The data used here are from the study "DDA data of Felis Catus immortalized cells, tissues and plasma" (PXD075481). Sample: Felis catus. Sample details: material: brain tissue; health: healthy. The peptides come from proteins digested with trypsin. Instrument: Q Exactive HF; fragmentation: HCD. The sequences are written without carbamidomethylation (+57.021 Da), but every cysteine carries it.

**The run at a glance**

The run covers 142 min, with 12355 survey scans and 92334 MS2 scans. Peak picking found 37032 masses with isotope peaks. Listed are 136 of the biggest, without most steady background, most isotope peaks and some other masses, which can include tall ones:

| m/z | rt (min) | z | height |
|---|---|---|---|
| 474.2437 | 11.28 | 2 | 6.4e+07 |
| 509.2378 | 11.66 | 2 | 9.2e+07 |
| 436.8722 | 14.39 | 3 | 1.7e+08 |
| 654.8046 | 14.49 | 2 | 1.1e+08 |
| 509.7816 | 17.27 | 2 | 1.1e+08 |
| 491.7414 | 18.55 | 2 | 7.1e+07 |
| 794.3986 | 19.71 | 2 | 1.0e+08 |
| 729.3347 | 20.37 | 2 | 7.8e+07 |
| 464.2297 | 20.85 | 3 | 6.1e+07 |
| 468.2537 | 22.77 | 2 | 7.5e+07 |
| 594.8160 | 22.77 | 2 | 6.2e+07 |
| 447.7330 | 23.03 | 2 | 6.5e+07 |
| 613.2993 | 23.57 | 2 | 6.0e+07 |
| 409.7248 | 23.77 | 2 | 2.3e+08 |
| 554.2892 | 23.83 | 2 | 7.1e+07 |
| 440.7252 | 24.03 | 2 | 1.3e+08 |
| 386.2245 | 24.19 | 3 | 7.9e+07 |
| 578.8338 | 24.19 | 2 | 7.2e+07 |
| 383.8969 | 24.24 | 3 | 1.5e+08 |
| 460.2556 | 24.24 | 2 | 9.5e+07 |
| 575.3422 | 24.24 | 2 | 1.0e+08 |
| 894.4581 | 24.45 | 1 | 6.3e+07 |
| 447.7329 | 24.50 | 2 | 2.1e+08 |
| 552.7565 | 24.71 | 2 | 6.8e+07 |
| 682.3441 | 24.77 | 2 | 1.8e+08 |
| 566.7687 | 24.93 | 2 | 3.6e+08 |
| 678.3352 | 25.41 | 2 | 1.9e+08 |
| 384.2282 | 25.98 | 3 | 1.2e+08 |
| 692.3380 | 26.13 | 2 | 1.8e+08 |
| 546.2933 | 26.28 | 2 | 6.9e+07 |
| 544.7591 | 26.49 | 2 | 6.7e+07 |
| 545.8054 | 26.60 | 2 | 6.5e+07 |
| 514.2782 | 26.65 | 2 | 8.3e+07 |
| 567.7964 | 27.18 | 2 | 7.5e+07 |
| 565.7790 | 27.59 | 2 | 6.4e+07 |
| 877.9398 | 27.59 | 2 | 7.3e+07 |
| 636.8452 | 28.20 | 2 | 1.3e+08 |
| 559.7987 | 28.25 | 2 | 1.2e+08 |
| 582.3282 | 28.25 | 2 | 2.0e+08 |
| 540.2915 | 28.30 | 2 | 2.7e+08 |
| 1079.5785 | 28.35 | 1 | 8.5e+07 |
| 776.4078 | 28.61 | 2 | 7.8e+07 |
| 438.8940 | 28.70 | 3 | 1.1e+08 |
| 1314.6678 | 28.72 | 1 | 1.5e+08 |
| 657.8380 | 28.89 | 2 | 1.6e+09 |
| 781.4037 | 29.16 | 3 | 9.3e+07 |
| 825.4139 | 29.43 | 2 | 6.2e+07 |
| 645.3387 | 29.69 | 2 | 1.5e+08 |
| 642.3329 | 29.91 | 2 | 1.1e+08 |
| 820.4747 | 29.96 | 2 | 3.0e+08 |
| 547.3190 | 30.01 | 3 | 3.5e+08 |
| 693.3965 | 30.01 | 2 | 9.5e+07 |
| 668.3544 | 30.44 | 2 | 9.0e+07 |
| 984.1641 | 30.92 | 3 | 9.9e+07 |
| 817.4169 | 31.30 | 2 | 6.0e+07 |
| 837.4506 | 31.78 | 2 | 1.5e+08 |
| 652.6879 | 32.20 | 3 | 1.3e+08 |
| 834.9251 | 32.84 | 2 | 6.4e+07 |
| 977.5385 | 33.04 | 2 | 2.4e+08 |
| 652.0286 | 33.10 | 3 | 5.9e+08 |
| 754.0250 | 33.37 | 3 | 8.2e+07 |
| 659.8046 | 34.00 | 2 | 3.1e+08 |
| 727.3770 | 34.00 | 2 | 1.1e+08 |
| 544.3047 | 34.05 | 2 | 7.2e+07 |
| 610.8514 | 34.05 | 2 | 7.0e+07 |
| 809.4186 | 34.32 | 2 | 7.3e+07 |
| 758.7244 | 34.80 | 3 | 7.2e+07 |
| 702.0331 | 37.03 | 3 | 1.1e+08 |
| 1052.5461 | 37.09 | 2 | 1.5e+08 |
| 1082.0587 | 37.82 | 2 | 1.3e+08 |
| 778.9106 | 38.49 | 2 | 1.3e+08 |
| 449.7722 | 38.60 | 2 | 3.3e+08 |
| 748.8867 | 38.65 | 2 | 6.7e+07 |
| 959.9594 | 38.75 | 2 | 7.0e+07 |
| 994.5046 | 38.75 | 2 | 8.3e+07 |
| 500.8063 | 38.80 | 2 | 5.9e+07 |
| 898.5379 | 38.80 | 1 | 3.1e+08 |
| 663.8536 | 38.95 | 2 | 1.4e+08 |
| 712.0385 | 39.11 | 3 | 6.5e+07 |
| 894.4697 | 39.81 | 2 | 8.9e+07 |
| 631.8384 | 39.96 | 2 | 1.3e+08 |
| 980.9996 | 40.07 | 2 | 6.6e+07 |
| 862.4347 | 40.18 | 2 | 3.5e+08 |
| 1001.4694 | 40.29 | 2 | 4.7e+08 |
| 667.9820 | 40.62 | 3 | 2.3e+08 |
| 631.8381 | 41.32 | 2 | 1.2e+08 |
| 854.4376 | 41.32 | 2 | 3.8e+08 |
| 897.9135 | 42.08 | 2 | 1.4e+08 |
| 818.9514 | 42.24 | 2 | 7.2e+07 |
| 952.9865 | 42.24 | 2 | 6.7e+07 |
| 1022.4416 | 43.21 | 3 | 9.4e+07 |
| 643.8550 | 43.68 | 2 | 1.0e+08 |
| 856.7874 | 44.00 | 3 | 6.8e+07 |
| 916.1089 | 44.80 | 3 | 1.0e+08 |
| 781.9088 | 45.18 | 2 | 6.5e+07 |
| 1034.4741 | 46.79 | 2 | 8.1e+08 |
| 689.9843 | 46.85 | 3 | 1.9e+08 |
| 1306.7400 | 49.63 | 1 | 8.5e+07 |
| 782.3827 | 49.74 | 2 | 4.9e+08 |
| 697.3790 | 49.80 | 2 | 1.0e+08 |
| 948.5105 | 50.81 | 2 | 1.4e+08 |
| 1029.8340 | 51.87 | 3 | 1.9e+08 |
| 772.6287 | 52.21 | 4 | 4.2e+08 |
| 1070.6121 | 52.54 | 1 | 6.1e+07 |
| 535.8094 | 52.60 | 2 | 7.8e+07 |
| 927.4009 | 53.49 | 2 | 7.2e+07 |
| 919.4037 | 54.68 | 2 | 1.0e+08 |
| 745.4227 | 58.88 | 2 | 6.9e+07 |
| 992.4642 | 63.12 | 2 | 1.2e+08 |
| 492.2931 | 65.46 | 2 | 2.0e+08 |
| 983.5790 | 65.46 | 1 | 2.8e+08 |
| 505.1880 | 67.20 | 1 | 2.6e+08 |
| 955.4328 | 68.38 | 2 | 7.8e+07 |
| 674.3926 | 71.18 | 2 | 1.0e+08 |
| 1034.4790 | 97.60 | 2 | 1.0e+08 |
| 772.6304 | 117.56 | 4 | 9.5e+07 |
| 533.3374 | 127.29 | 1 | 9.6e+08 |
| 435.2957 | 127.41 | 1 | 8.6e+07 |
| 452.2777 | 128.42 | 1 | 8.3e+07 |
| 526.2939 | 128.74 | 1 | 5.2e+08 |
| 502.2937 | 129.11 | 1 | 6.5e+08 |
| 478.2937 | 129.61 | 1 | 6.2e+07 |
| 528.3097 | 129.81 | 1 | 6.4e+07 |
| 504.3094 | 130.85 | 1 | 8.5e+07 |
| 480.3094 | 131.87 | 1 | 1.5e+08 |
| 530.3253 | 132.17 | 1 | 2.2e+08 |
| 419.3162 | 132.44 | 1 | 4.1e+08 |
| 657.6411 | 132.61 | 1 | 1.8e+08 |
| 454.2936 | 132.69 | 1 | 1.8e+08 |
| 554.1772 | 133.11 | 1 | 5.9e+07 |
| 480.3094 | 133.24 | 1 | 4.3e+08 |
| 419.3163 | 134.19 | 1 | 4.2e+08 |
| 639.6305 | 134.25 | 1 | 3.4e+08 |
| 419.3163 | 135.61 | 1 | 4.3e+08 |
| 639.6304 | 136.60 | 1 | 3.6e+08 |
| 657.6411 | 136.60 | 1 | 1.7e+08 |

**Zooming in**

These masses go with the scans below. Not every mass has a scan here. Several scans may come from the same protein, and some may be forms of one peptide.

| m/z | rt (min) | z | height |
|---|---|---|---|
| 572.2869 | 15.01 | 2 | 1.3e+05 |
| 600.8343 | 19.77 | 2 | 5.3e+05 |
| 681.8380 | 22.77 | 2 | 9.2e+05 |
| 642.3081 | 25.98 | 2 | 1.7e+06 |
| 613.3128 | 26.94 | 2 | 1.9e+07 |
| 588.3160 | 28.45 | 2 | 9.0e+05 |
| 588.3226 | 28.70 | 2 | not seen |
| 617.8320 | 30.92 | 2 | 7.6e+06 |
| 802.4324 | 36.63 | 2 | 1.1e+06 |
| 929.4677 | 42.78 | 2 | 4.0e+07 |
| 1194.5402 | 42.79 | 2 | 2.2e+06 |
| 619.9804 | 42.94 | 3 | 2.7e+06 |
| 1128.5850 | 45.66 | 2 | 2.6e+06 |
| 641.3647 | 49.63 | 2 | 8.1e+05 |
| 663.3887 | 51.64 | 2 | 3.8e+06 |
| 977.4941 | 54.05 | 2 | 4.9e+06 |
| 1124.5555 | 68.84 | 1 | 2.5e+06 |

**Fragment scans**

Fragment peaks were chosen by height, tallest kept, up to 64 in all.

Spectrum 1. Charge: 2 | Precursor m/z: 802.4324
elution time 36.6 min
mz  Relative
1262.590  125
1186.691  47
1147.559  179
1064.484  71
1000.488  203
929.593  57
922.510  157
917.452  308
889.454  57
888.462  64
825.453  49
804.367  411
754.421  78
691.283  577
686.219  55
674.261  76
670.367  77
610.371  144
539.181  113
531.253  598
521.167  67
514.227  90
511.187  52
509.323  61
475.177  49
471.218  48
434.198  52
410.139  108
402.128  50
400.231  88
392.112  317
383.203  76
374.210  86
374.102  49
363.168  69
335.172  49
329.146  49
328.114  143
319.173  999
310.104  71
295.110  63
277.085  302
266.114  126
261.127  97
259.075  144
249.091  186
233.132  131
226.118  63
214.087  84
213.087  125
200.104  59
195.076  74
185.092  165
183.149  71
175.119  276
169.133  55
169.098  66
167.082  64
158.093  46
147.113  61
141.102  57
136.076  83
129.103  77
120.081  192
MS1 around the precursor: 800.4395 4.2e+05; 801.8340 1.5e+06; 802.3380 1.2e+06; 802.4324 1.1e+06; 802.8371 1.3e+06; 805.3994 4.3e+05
Fragment ions: b(2) at 169.098, b(5) at 509.323, a(2) at 141.102, b(9) at 929.593, y(3)-18 at 329.146, b(11) at 1186.691
Peptide call: APALRPPLLQEAQAE
Assignment confidence: 0.90
Probable co-eluting peptide: M[+15.9949]EDFM[+15.9949]LLCPDGSR [z=2] - y(1) at 175.119, b(2) at 277.085, y(3) at 319.173, b(3) at 392.112, y(4) at 434.198, y(5) at 531.253, b(4) at 539.181, b(5) at 686.219, y(6) at 691.283, y(7) at 804.367, y(8) at 917.452, y(9) at 1064.484

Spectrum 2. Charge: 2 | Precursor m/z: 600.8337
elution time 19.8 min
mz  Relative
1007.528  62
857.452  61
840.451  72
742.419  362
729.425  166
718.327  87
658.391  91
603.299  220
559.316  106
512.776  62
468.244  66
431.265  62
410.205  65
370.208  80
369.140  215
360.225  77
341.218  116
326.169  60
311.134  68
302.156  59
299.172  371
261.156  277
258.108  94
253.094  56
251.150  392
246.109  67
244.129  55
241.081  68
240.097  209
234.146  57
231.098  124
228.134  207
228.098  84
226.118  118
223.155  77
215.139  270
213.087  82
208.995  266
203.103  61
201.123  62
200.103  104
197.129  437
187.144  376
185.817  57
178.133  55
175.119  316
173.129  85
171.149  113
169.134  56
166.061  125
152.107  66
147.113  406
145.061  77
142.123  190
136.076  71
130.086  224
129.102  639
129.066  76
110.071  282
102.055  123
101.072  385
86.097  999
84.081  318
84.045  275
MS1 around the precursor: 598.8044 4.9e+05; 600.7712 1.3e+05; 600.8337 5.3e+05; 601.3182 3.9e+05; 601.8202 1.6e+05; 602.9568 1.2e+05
Fragment ions: immonium L/I at 86.097, y(1)-18 at 129.102, b(2)-18 at 197.129, y(1) at 147.113, immonium Q at 101.072, a(2) at 187.144, internal QAV at 299.172, immonium K-17 at 84.081, y(2) at 261.156, immonium E-18 at 84.045, b(2) at 215.139, y(1)-17 at 130.086, y(7) at 729.425, immonium E at 102.055, y(5) at 559.316, y(6) at 658.391, internal AVQA at 370.208, y(3) at 360.225, y(8)-17 at 840.451, y(4) at 431.265, b(3)-18 at 326.169, y(2)-17 at 244.129
Peptide call: LTEQAVQAVNK
Assignment confidence: 0.99

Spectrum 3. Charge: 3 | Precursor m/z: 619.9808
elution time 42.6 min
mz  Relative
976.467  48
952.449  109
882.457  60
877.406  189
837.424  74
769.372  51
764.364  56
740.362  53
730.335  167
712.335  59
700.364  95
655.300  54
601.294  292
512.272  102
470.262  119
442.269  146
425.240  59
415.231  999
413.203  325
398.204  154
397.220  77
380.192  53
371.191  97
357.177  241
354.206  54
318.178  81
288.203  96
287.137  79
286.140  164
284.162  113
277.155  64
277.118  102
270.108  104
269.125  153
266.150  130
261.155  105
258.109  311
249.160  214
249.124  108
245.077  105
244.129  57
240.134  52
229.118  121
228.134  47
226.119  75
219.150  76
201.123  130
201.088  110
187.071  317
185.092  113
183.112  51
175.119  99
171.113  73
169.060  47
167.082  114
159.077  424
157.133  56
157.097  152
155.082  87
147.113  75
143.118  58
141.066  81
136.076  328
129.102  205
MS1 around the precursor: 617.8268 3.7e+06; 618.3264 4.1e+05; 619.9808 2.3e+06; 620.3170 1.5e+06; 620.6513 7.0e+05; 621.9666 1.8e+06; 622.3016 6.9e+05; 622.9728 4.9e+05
Fragment ions: y(4) at 415.231, internal PSVE at 413.203, internal GEA at 258.109, y(6) at 601.294, b(4) at 357.177, a(2) at 129.102, y(8) at 877.406, y(7) at 730.335, b(3) at 286.140, y(4)-17 at 398.204, internal PGN at 269.125, b(2) at 157.097, a(5) at 442.269, internal PSV-18 at 266.150, b(5) at 470.262, internal PSV at 284.162, y(2) at 261.155, internal PSVEV at 512.272, internal GEAI at 371.191, y(3) at 318.178, y(4)-18 at 397.220, y(1) at 147.113, b(9) at 882.457, y(2)-17 at 244.129, y(9) at 976.467
Peptide call: VGEAIPSVEVFEGEPGNK
Assignment confidence: 0.99

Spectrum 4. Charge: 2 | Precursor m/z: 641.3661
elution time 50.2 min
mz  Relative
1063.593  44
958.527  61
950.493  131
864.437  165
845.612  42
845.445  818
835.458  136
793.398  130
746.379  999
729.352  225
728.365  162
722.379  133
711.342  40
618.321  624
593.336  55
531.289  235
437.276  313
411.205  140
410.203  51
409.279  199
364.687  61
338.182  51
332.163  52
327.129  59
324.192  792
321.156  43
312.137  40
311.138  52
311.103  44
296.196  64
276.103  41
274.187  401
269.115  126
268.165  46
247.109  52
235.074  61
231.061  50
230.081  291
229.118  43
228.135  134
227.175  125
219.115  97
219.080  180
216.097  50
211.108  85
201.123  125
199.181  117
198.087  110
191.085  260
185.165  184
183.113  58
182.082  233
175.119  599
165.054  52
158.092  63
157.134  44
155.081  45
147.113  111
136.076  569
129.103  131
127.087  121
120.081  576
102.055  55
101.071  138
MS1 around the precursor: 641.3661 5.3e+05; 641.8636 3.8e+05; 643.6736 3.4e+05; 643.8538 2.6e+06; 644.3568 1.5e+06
Fragment ions: y(7) at 746.379, y(8) at 845.445, b(3) at 324.192, y(6) at 618.321, y(1) at 175.119, y(2) at 274.187, b(4) at 437.276, y(5) at 531.289, y(7)-17 at 729.352, a(4) at 409.279, y(7)-18 at 728.365, immonium Q at 101.071, internal VQ at 228.135, internal EV-28 at 201.123, internal LL at 227.175, internal LL-28 at 199.181, internal QS-18 at 198.087, b(2) at 211.108, a(3) at 296.196, y(1)-17 at 158.092, y(9) at 958.527, y(7)-18(2+) at 364.687, a(2) at 183.113, immonium E at 102.055, internal QS at 216.097, internal EV at 229.118
Peptide call: [-17.0265]-QVLLVQSGAEVR
Assignment confidence: 0.99

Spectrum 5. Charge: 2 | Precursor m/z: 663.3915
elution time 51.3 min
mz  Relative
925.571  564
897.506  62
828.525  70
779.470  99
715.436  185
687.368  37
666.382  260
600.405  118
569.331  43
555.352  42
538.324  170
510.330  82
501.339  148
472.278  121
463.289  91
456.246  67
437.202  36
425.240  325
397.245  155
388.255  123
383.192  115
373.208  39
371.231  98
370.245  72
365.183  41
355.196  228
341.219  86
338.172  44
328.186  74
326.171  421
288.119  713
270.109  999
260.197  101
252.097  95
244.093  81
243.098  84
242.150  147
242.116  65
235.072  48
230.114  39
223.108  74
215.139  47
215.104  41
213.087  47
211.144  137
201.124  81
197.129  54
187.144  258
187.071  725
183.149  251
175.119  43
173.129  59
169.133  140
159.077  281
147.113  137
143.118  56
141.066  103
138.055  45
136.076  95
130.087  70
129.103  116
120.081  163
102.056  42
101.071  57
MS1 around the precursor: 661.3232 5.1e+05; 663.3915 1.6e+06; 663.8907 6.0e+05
Fragment ions: b(3)-18 at 270.109, b(2) at 187.071, b(3) at 288.119, y(8) at 925.571, internal PLD at 326.171, internal PLDV at 425.240, a(2) at 159.077, internal PLDVLQ at 666.382, internal TI-28 at 187.144, internal IP-28 at 183.149, y(6) at 715.436, internal PLDVL at 538.324, y(4) at 501.339, internal LQ at 242.150, y(1) at 147.113, internal IP at 211.144, y(3) at 388.255, y(5) at 600.405, y(1)-18 at 129.103, b(4)-18 at 383.192, y(2) at 260.197, y(3)-17 at 371.231, y(8)(2+) at 463.289, internal VLQ at 341.219, internal LDV at 328.186, y(3)-18 at 370.245, y(1)-17 at 130.087, y(7) at 828.525, internal DVLQ at 456.246, immonium Q at 101.071, internal TI-18 at 197.129, internal TI at 215.139, immonium E at 102.056, internal DV at 215.104
Peptide call: GETIPLDVLQIK
Assignment confidence: 0.99

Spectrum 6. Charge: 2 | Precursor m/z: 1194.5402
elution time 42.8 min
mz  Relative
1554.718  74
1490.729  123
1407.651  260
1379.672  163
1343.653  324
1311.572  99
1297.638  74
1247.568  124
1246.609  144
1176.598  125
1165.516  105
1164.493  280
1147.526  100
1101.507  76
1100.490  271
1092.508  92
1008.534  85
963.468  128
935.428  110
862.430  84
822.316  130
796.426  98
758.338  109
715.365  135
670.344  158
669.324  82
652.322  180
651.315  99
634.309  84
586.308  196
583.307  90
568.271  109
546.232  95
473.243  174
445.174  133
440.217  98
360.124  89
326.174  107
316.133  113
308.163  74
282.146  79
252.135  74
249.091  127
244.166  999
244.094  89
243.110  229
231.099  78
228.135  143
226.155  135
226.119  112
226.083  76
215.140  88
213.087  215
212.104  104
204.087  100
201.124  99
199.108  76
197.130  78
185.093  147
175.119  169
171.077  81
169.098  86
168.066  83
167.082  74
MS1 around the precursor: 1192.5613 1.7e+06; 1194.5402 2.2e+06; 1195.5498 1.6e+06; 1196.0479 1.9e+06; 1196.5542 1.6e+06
Fragment ions: y(2) at 244.166, y(12)-64 at 1343.653, y(12) at 1407.651, b(2)-18 at 213.087, y(5) at 586.308, y(4) at 473.243, y(2)-18 at 226.155, y(6) at 715.365, internal PAM[+15.9949]E at 445.174, y(8) at 963.468, internal PAM[+15.9949] at 316.133, b(5)-18 at 568.271, b(3)-18 at 326.174, b(4)-18 at 440.217, y(9) at 1092.508, y(7) at 862.430, b(6)-18 at 669.324, b(2) at 231.099, y(13) at 1554.718
Peptide call: ETINQTM[+15.9949]FPAM[+15.9949]ETFEINDPK
Assignment confidence: 0.99

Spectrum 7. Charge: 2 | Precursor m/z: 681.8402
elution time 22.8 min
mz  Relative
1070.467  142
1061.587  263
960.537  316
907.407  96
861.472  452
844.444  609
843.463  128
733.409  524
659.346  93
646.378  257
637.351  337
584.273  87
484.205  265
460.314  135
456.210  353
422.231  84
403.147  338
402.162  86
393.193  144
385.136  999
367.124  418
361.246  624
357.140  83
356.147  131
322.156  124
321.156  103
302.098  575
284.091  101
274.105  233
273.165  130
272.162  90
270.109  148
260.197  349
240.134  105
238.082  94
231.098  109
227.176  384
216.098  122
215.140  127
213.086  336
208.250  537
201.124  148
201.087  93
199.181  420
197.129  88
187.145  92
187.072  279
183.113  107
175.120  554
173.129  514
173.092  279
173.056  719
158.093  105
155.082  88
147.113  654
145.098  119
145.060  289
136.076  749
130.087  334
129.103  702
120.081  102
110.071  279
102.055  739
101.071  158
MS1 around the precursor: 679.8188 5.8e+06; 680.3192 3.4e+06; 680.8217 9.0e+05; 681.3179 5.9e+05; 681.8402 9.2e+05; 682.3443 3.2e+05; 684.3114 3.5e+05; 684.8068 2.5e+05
Fragment ions: b(4)-18 at 385.136, immonium E at 102.055, b(2) at 173.056, y(1)-18 at 129.103, y(1) at 147.113, y(3) at 361.246, y(8)-17 at 844.444, b(3) at 302.098, y(7) at 733.409, internal TV-28 at 173.129, y(8) at 861.472, y(2) at 260.197, b(4) at 403.147, internal ET-18 at 213.086, y(1)-17 at 130.087, y(9) at 960.537, a(2) at 145.060, internal GE at 187.072, b(5)-18 at 484.205, y(10) at 1061.587, y(6) at 646.378, a(3) at 274.105, immonium Q at 101.071, internal TV at 201.124, y(4) at 460.314, y(8)-18 at 843.463, internal TI at 215.140, internal QS at 216.098, internal ET at 231.098, internal TV-18 at 183.113, b(3)-18 at 284.091, internal TI-28 at 187.145, internal TI-18 at 197.129, internal QSGE at 402.162, y(8)-18(2+) at 422.231
Peptide call: DGETVQSGEVTIK
Assignment confidence: 0.99

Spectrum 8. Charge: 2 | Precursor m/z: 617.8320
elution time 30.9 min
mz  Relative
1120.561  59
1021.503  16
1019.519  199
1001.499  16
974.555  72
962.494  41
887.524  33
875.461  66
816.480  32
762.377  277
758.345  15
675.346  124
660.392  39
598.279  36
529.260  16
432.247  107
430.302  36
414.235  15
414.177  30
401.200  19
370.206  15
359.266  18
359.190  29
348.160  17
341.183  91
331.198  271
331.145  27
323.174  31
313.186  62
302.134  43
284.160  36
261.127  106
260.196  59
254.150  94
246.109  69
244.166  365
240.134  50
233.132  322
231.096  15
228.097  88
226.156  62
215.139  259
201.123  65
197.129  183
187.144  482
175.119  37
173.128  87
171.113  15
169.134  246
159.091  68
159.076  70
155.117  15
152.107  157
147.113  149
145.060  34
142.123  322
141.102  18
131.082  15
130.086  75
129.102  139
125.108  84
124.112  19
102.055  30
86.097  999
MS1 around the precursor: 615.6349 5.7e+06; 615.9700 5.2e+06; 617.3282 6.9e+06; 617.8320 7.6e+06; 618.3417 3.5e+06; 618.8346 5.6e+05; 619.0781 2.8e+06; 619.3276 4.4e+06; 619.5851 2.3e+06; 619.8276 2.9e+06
Fragment ions: immonium L/I at 86.097, a(2) at 233.132, b(2)-64 at 197.129, y(1) at 147.113, y(1)-18 at 129.102, b(2) at 261.127, y(1)-17 at 130.086, y(10) at 974.555, y(2) at 260.196, internal TEA at 302.134, y(6) at 660.392, y(4) at 430.302, b(3)-64 at 284.160, y(9) at 887.524, y(8) at 816.480, immonium E at 102.055, internal VTEA at 401.200, y(3) at 359.266, b(3) at 348.160
Peptide call: M[+15.9949]LSAGVTEAVLK
Assignment confidence: 0.95
Probable co-eluting peptide: LTGSLSGWTSPK [z=2] - b(2) at 215.139, y(2) at 244.166, y(3) at 331.198, b(4) at 359.190, y(4) at 432.247, y(6) at 675.346, y(7) at 762.377, y(8) at 875.461, y(9) at 962.494, y(10) at 1019.519, y(11) at 1120.561

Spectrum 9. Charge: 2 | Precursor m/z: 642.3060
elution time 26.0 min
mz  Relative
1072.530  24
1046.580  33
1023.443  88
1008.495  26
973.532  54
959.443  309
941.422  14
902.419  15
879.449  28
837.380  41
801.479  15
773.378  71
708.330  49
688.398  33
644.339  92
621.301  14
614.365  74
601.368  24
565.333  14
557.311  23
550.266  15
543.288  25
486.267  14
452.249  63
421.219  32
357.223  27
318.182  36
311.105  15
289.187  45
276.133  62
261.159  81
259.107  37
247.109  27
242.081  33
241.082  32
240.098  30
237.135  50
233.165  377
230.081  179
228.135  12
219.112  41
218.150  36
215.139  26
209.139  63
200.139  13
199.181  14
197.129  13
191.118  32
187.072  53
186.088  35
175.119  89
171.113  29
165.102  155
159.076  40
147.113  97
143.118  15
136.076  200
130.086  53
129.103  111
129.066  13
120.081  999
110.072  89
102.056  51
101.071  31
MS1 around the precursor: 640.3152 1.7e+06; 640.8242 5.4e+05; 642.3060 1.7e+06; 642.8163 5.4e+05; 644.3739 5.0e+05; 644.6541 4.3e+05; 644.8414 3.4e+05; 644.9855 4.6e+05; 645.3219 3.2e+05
Fragment ions: immonium F at 120.081, immonium Y at 136.076, y(1)-18 at 129.103, y(1) at 147.113, y(4) at 452.249, b(2) at 276.133, y(1)-17 at 130.086, immonium E at 102.056, y(3) at 289.187, b(2)-17 at 259.107, y(2) at 218.150, immonium Q at 101.071, y(8) at 879.449, y(9) at 1008.495, y(5) at 565.333, y(2)-18 at 200.139
Peptide call: FQEEANIYAAK
Assignment confidence: 0.90

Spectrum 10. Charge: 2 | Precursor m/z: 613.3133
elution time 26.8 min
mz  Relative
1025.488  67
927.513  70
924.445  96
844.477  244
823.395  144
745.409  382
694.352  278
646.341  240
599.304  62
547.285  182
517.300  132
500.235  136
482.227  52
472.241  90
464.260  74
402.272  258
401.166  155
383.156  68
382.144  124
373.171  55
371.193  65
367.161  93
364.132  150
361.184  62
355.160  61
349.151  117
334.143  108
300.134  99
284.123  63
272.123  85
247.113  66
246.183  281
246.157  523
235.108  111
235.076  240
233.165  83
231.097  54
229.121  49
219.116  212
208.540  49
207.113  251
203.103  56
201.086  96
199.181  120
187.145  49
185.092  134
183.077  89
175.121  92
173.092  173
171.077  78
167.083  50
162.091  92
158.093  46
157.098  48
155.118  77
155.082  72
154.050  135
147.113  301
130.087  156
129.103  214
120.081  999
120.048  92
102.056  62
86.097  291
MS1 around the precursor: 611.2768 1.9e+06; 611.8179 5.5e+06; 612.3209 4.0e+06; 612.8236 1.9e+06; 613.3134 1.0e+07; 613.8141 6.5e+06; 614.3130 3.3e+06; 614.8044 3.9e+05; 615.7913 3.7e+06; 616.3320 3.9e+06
Fragment ions: immonium F at 120.081, y(7) at 745.409, y(1) at 147.113, y(2) at 246.183, y(4) at 402.272, a(2) at 207.113, y(8) at 844.477, y(6) at 646.341, y(1)-18 at 129.103, y(1)-17 at 130.087, internal VEDG at 401.166, b(3)-18 at 364.132, y(5) at 517.300, b(3) at 382.144, b(2) at 235.108, internal SM[+15.9949]V at 334.143, internal DGV at 272.123, y(9)-64 at 927.513, internal DGVV at 371.193, immonium E at 102.056
Peptide call: FSM[+15.9949]VVEDGVVK
Assignment confidence: 0.99
Probable co-eluting peptide: EATTEFSVDAR [z=2] - y(1) at 175.121, b(2) at 201.086, y(2) at 246.157, y(3) at 361.184, y(5) at 547.285, y(6) at 694.352, y(7) at 823.395, y(8) at 924.445, y(9) at 1025.488

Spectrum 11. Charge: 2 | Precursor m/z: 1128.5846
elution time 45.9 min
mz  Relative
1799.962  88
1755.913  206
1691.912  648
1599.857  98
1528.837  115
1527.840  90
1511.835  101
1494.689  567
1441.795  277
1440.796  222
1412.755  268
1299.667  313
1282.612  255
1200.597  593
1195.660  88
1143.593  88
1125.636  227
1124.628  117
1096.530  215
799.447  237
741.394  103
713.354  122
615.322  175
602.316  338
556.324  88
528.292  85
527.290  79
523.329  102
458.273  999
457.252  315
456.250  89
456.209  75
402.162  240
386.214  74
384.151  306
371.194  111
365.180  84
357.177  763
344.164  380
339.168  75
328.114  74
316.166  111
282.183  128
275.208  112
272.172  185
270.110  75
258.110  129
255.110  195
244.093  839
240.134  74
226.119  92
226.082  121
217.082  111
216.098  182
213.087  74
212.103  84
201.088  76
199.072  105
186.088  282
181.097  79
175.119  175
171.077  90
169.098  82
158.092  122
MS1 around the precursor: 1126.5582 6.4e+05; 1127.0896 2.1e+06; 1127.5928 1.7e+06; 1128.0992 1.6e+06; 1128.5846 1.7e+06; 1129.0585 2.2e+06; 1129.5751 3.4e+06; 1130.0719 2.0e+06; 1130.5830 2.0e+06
Fragment ions: y(17)-64 at 1691.912, y(12) at 1200.597, internal VPM[+15.9949] at 344.164, y(4) at 457.252, y(13) at 1299.667, b(4)-18 at 384.151, b(2) at 186.088, y(14) at 1412.755, b(4) at 402.162, y(8) at 799.447, b(11)-17 at 1096.530, y(17) at 1755.913, b(3)-18 at 255.110, y(2) at 272.172, y(6) at 615.322, y(1) at 175.119, a(2) at 158.092, y(15) at 1511.835, y(5) at 528.292, y(3) at 386.214
Peptide call: NASEVPM[+15.9949]VLVGTQDAISAANPR
Assignment confidence: 0.99
Probable co-eluting peptide: ATGYQELPDWPEEAPDPSVR [z=2] - y(4) at 458.273, y(7) at 741.394, y(11) at 1282.612, y(13) at 1494.689

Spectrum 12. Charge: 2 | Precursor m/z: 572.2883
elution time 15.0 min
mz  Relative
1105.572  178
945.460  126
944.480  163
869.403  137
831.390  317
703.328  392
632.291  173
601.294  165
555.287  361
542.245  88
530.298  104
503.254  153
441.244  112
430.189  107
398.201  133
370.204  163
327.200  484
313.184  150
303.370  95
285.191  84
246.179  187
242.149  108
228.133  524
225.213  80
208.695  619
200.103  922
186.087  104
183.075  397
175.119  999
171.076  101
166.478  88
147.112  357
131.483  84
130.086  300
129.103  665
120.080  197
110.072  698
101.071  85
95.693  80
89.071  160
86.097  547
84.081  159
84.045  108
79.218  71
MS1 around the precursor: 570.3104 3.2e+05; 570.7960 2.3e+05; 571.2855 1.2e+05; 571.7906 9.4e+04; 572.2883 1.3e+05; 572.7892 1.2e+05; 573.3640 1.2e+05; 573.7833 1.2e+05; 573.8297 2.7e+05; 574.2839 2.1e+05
Fragment ions: y(1) at 175.119, b(2) at 200.103, immonium L/I at 86.097, b(2)-17 at 183.075, y(6) at 703.328, y(7) at 831.390, y(5) at 632.291, y(8) at 944.480, internal QLQ at 370.204, y(4) at 503.254, b(3) at 313.184, b(4) at 441.244, immonium E-18 at 84.045, immonium Q at 101.071, a(3) at 285.191
Peptide call: AQLQAEAQER
Assignment confidence: 0.99

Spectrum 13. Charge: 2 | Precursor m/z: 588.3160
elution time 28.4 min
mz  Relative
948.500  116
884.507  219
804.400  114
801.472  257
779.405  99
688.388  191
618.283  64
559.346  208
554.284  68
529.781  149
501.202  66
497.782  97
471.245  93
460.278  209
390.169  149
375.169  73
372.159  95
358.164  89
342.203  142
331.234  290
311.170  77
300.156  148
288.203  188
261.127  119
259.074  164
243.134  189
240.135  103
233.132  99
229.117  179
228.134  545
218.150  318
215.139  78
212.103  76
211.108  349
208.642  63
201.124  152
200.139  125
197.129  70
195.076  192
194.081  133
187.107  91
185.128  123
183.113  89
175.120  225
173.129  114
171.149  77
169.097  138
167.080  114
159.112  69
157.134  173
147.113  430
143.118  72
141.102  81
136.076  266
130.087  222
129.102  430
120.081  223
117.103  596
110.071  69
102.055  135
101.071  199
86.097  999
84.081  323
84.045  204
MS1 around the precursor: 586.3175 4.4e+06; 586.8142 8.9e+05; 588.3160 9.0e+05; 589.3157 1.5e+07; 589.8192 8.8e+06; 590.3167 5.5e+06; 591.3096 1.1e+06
Fragment ions: immonium L/I at 86.097, b(2) at 228.134, y(1)-18 at 129.102, y(1) at 147.113, b(2)-17 at 211.108, immonium K-17 at 84.081, y(2) at 218.150, y(3) at 331.234, y(7) at 801.472, y(1)-17 at 130.087, y(8)-64 at 884.507, y(4) at 460.278, y(5) at 559.346, immonium E-18 at 84.045, immonium Q at 101.071, y(6) at 688.388, y(2)-17 at 201.124, y(9)-18(2+) at 529.781, internal M[+15.9949]LE at 390.169, internal LEV at 342.203, immonium E at 102.055, a(2) at 200.139, y(8) at 948.500, internal M[+15.9949]LE-18 at 372.159, internal LEVE at 471.245, internal EVE at 358.164, b(3)-64 at 311.170, b(3) at 375.169
Peptide call: VQM[+15.9949]LEVELAK
Assignment confidence: 0.99

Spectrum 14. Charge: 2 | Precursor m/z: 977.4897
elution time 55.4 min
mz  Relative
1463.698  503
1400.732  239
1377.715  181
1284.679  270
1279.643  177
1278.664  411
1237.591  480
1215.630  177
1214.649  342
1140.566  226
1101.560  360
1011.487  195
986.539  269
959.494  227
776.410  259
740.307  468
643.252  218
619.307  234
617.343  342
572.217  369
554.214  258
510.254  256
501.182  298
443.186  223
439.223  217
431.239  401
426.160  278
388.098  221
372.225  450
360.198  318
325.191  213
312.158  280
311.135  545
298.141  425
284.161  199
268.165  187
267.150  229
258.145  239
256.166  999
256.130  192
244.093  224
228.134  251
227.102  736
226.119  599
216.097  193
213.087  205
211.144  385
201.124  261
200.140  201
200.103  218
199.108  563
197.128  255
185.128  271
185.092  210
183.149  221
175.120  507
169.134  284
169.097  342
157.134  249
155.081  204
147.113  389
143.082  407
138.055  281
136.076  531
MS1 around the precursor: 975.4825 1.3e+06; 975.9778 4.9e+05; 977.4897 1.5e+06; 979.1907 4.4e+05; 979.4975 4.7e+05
Fragment ions: b(3) at 311.135, y(1) at 175.120, b(6) at 740.307, y(4) at 431.239, y(10) at 1101.560, y(6) at 617.343, y(11) at 1214.649, y(3) at 360.198, b(4) at 426.160, y(9) at 986.539, b(5) at 554.214, internal VAG at 228.134, y(12) at 1400.732, internal SVA at 258.145, internal AQDQ at 443.186, a(2) at 155.081
Peptide call: [-17.0265]-QAQDQWLDQQLSVAGQR
Assignment confidence: 0.99

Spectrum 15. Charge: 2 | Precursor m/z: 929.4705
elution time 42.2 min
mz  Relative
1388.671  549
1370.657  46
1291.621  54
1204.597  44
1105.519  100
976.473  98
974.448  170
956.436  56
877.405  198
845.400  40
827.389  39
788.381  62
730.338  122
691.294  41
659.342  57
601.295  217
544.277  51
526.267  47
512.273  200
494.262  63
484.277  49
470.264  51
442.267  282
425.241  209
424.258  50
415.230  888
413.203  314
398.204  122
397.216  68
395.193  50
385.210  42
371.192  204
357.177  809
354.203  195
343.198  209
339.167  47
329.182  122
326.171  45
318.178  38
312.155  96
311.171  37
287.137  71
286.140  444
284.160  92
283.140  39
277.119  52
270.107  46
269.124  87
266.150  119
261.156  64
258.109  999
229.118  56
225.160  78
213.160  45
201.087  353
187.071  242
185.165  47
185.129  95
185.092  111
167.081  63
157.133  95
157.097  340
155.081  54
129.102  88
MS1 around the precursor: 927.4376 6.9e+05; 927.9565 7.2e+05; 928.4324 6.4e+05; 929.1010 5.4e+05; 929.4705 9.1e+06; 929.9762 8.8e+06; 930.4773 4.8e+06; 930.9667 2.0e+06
Same neutral mass as scan 3, in a different charge state and at about the same time. Shared peaks include that scan's b(5), y(2), y(3), y(4), y(6), y(7), y(8) and y(9).
Fragment ions: internal GEA at 258.109, y(4) at 415.230, b(4) at 357.177, y(13) at 1388.671, b(3) at 286.140, internal EA at 201.087, b(2) at 157.097, internal PSVE at 413.203, a(5) at 442.267, internal GE at 187.071, y(6) at 601.295, internal GEAI at 371.192, internal PSVEV at 512.273, y(8) at 877.405, a(4) at 329.182, y(7) at 730.338, y(4)-17 at 398.204, internal PSV-18 at 266.150, internal PS at 185.092, y(10) at 1105.519, y(9) at 976.473, internal AI-28 at 157.133, internal AI at 185.129, internal PSV at 284.160, a(2) at 129.102, internal PGN at 269.124, y(2) at 261.156, internal PS-18 at 167.081, internal PSVEVF at 659.342, internal VE at 229.118, internal PG at 155.081, y(12) at 1291.621, internal FE at 277.119, y(5) at 544.277, b(5) at 470.264, y(5)-18 at 526.267, b(4)-18 at 339.167, y(13)-18 at 1370.657, y(11) at 1204.597, y(3) at 318.178
Peptide call: VGEAIPSVEVFEGEPGNK
Assignment confidence: 0.99

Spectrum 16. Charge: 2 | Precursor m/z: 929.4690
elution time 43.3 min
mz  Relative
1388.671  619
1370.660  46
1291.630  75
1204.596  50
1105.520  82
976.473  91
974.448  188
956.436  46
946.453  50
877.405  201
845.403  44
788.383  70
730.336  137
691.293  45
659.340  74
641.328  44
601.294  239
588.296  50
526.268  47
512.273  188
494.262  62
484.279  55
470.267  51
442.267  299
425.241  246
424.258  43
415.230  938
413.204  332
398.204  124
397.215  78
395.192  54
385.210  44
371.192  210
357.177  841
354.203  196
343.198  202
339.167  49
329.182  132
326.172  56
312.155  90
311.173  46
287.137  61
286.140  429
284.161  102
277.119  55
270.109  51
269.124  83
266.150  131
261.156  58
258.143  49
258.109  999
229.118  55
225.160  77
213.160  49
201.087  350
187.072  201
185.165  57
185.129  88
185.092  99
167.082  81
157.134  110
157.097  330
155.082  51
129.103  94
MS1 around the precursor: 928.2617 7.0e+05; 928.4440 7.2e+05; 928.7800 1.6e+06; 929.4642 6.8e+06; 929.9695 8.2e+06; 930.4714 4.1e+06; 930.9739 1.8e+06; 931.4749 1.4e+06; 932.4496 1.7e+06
Same neutral mass as scan 3, at another charge. Recurring here: scan 3's b(3), b(4), y(2), y(4), y(6), y(7), y(8) and y(9).
Fragment ions: internal GEA at 258.109, y(4) at 415.230, b(4) at 357.177, y(13) at 1388.671, b(3) at 286.140, internal EA at 201.087, internal PSVE at 413.204, b(2) at 157.097, y(6) at 601.294, internal GEAI at 371.192, y(8) at 877.405, internal GE at 187.072, internal PSVEV at 512.273, y(7) at 730.336, a(4) at 329.182, internal PSV-18 at 266.150, y(4)-17 at 398.204, internal AI-28 at 157.134, internal PSV at 284.161, internal PS at 185.092, a(2) at 129.103, y(9) at 976.473, internal AI at 185.129, internal PGN at 269.124, y(10) at 1105.520, internal PS-18 at 167.082, internal PSVEVF at 659.340, y(2) at 261.156, internal VE at 229.118, internal FE at 277.119, internal PG at 155.082, y(11) at 1204.596, b(4)-18 at 339.167, a(3) at 258.143, y(5)-18 at 526.268, y(13)-18 at 1370.660
Peptide call: VGEAIPSVEVFEGEPGNK
Assignment confidence: 0.99

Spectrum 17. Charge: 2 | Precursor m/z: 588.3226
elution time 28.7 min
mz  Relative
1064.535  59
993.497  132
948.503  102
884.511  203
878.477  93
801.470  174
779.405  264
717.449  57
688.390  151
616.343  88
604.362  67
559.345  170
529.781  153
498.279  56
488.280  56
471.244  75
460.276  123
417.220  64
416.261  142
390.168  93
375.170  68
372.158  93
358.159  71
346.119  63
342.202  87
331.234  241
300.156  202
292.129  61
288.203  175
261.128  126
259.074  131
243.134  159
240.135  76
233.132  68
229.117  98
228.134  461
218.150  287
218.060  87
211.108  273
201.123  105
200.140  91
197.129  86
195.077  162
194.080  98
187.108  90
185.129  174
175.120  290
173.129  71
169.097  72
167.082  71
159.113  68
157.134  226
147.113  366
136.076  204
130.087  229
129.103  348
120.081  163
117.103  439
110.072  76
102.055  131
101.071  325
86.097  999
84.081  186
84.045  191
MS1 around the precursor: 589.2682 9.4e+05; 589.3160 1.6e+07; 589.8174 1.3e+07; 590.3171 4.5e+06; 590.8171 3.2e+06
The same precursor as scan 13 and at about the same time. Recurring here: that scan's y(1), y(2), y(3), y(4), y(5), y(6), y(7) and y(8).
Fragment ions: immonium L/I at 86.097, b(2) at 228.134, y(1) at 147.113, y(1)-18 at 129.103, immonium Q at 101.071, y(2) at 218.150, b(2)-17 at 211.108, y(3) at 331.234, y(1)-17 at 130.087, y(8)-64 at 884.511, immonium E-18 at 84.045, immonium K-17 at 84.081, y(7) at 801.470, y(5) at 559.345, y(9)-18(2+) at 529.781, y(6) at 688.390, immonium E at 102.055, y(4) at 460.276, y(2)-17 at 201.123, y(8) at 948.503, internal M[+15.9949]LE at 390.168, internal M[+15.9949]LE-18 at 372.158, a(2) at 200.140, internal LEV at 342.202, internal LEVE at 471.244, internal EVE at 358.159, b(3) at 375.170
Peptide call: VQM[+15.9949]LEVELAK
Assignment confidence: 0.99
Probable co-eluting peptide: LADVYQAELR [z=2] - y(1) at 175.120, b(2) at 185.129, y(2) at 288.203, b(3) at 300.156, y(4) at 488.280, y(5) at 616.343, y(6) at 779.405, y(7) at 878.477, y(8) at 993.497, y(9) at 1064.535

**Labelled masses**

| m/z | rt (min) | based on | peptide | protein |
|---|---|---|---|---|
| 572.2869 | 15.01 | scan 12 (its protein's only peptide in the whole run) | AQLQAEAQER | GADD45GIP1 (rests on one peptide) |
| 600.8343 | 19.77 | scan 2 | LTEQAVQAVNK | CPPED1 |
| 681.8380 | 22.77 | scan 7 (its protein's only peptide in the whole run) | DGETVQSGEVTIK | SUOX (rests on one peptide) |
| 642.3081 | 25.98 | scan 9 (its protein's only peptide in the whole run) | FQEEANIYAAK | PBX1 (rests on one peptide) |
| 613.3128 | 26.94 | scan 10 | FSM[+15.9949]VVEDGVVK | Peroxiredoxin-5 (A0ABI7YRC6) |
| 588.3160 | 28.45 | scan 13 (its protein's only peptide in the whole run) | VQM[+15.9949]LEVELAK | PLVAP (rests on one peptide) |
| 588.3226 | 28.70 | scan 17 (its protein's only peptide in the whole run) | VQM[+15.9949]LEVELAK | PLVAP (rests on one peptide) |
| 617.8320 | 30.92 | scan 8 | M[+15.9949]LSAGVTEAVLK | RAP1GDS1 |
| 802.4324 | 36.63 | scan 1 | APALRPPLLQEAQAE | NT5DC3 |
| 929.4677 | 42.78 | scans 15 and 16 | VGEAIPSVEVFEGEPGNK | Peroxiredoxin-5 (A0ABI7YRC6) |
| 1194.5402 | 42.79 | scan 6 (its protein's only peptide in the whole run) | ETINQTM[+15.9949]FPAM[+15.9949]ETFEINDPK | MARCO (rests on one peptide) |
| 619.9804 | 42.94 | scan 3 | VGEAIPSVEVFEGEPGNK | Peroxiredoxin-5 (A0ABI7YRC6) |
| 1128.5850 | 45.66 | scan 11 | NASEVPM[+15.9949]VLVGTQDAISAANPR | AGAP3 |
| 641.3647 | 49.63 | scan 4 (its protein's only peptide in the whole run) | [-17.0265]-QVLLVQSGAEVR | IgH variable region (A0A291NGU1) (rests on one peptide) |
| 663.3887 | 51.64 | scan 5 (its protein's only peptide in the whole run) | GETIPLDVLQIK | AGK (rests on one peptide) |
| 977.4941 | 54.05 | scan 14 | [-17.0265]-QAQDQWLDQQLSVAGQR | CPPED1 |
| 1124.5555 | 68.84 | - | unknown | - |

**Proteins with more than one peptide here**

- Scans 2 and 14: 2 peptides of Serine/threonine-protein phosphatase CPPED1 (CPPED1, A0ABI7WIN5). These scans cover residues 67-77 and 179-195 of its 313 residues.
- Scans 3, 10, 15 and 16: 2 peptides of Peroxiredoxin-5 (A0ABI7YRC6). These scans cover residues 4-21 and 127-137 of its 160 residues.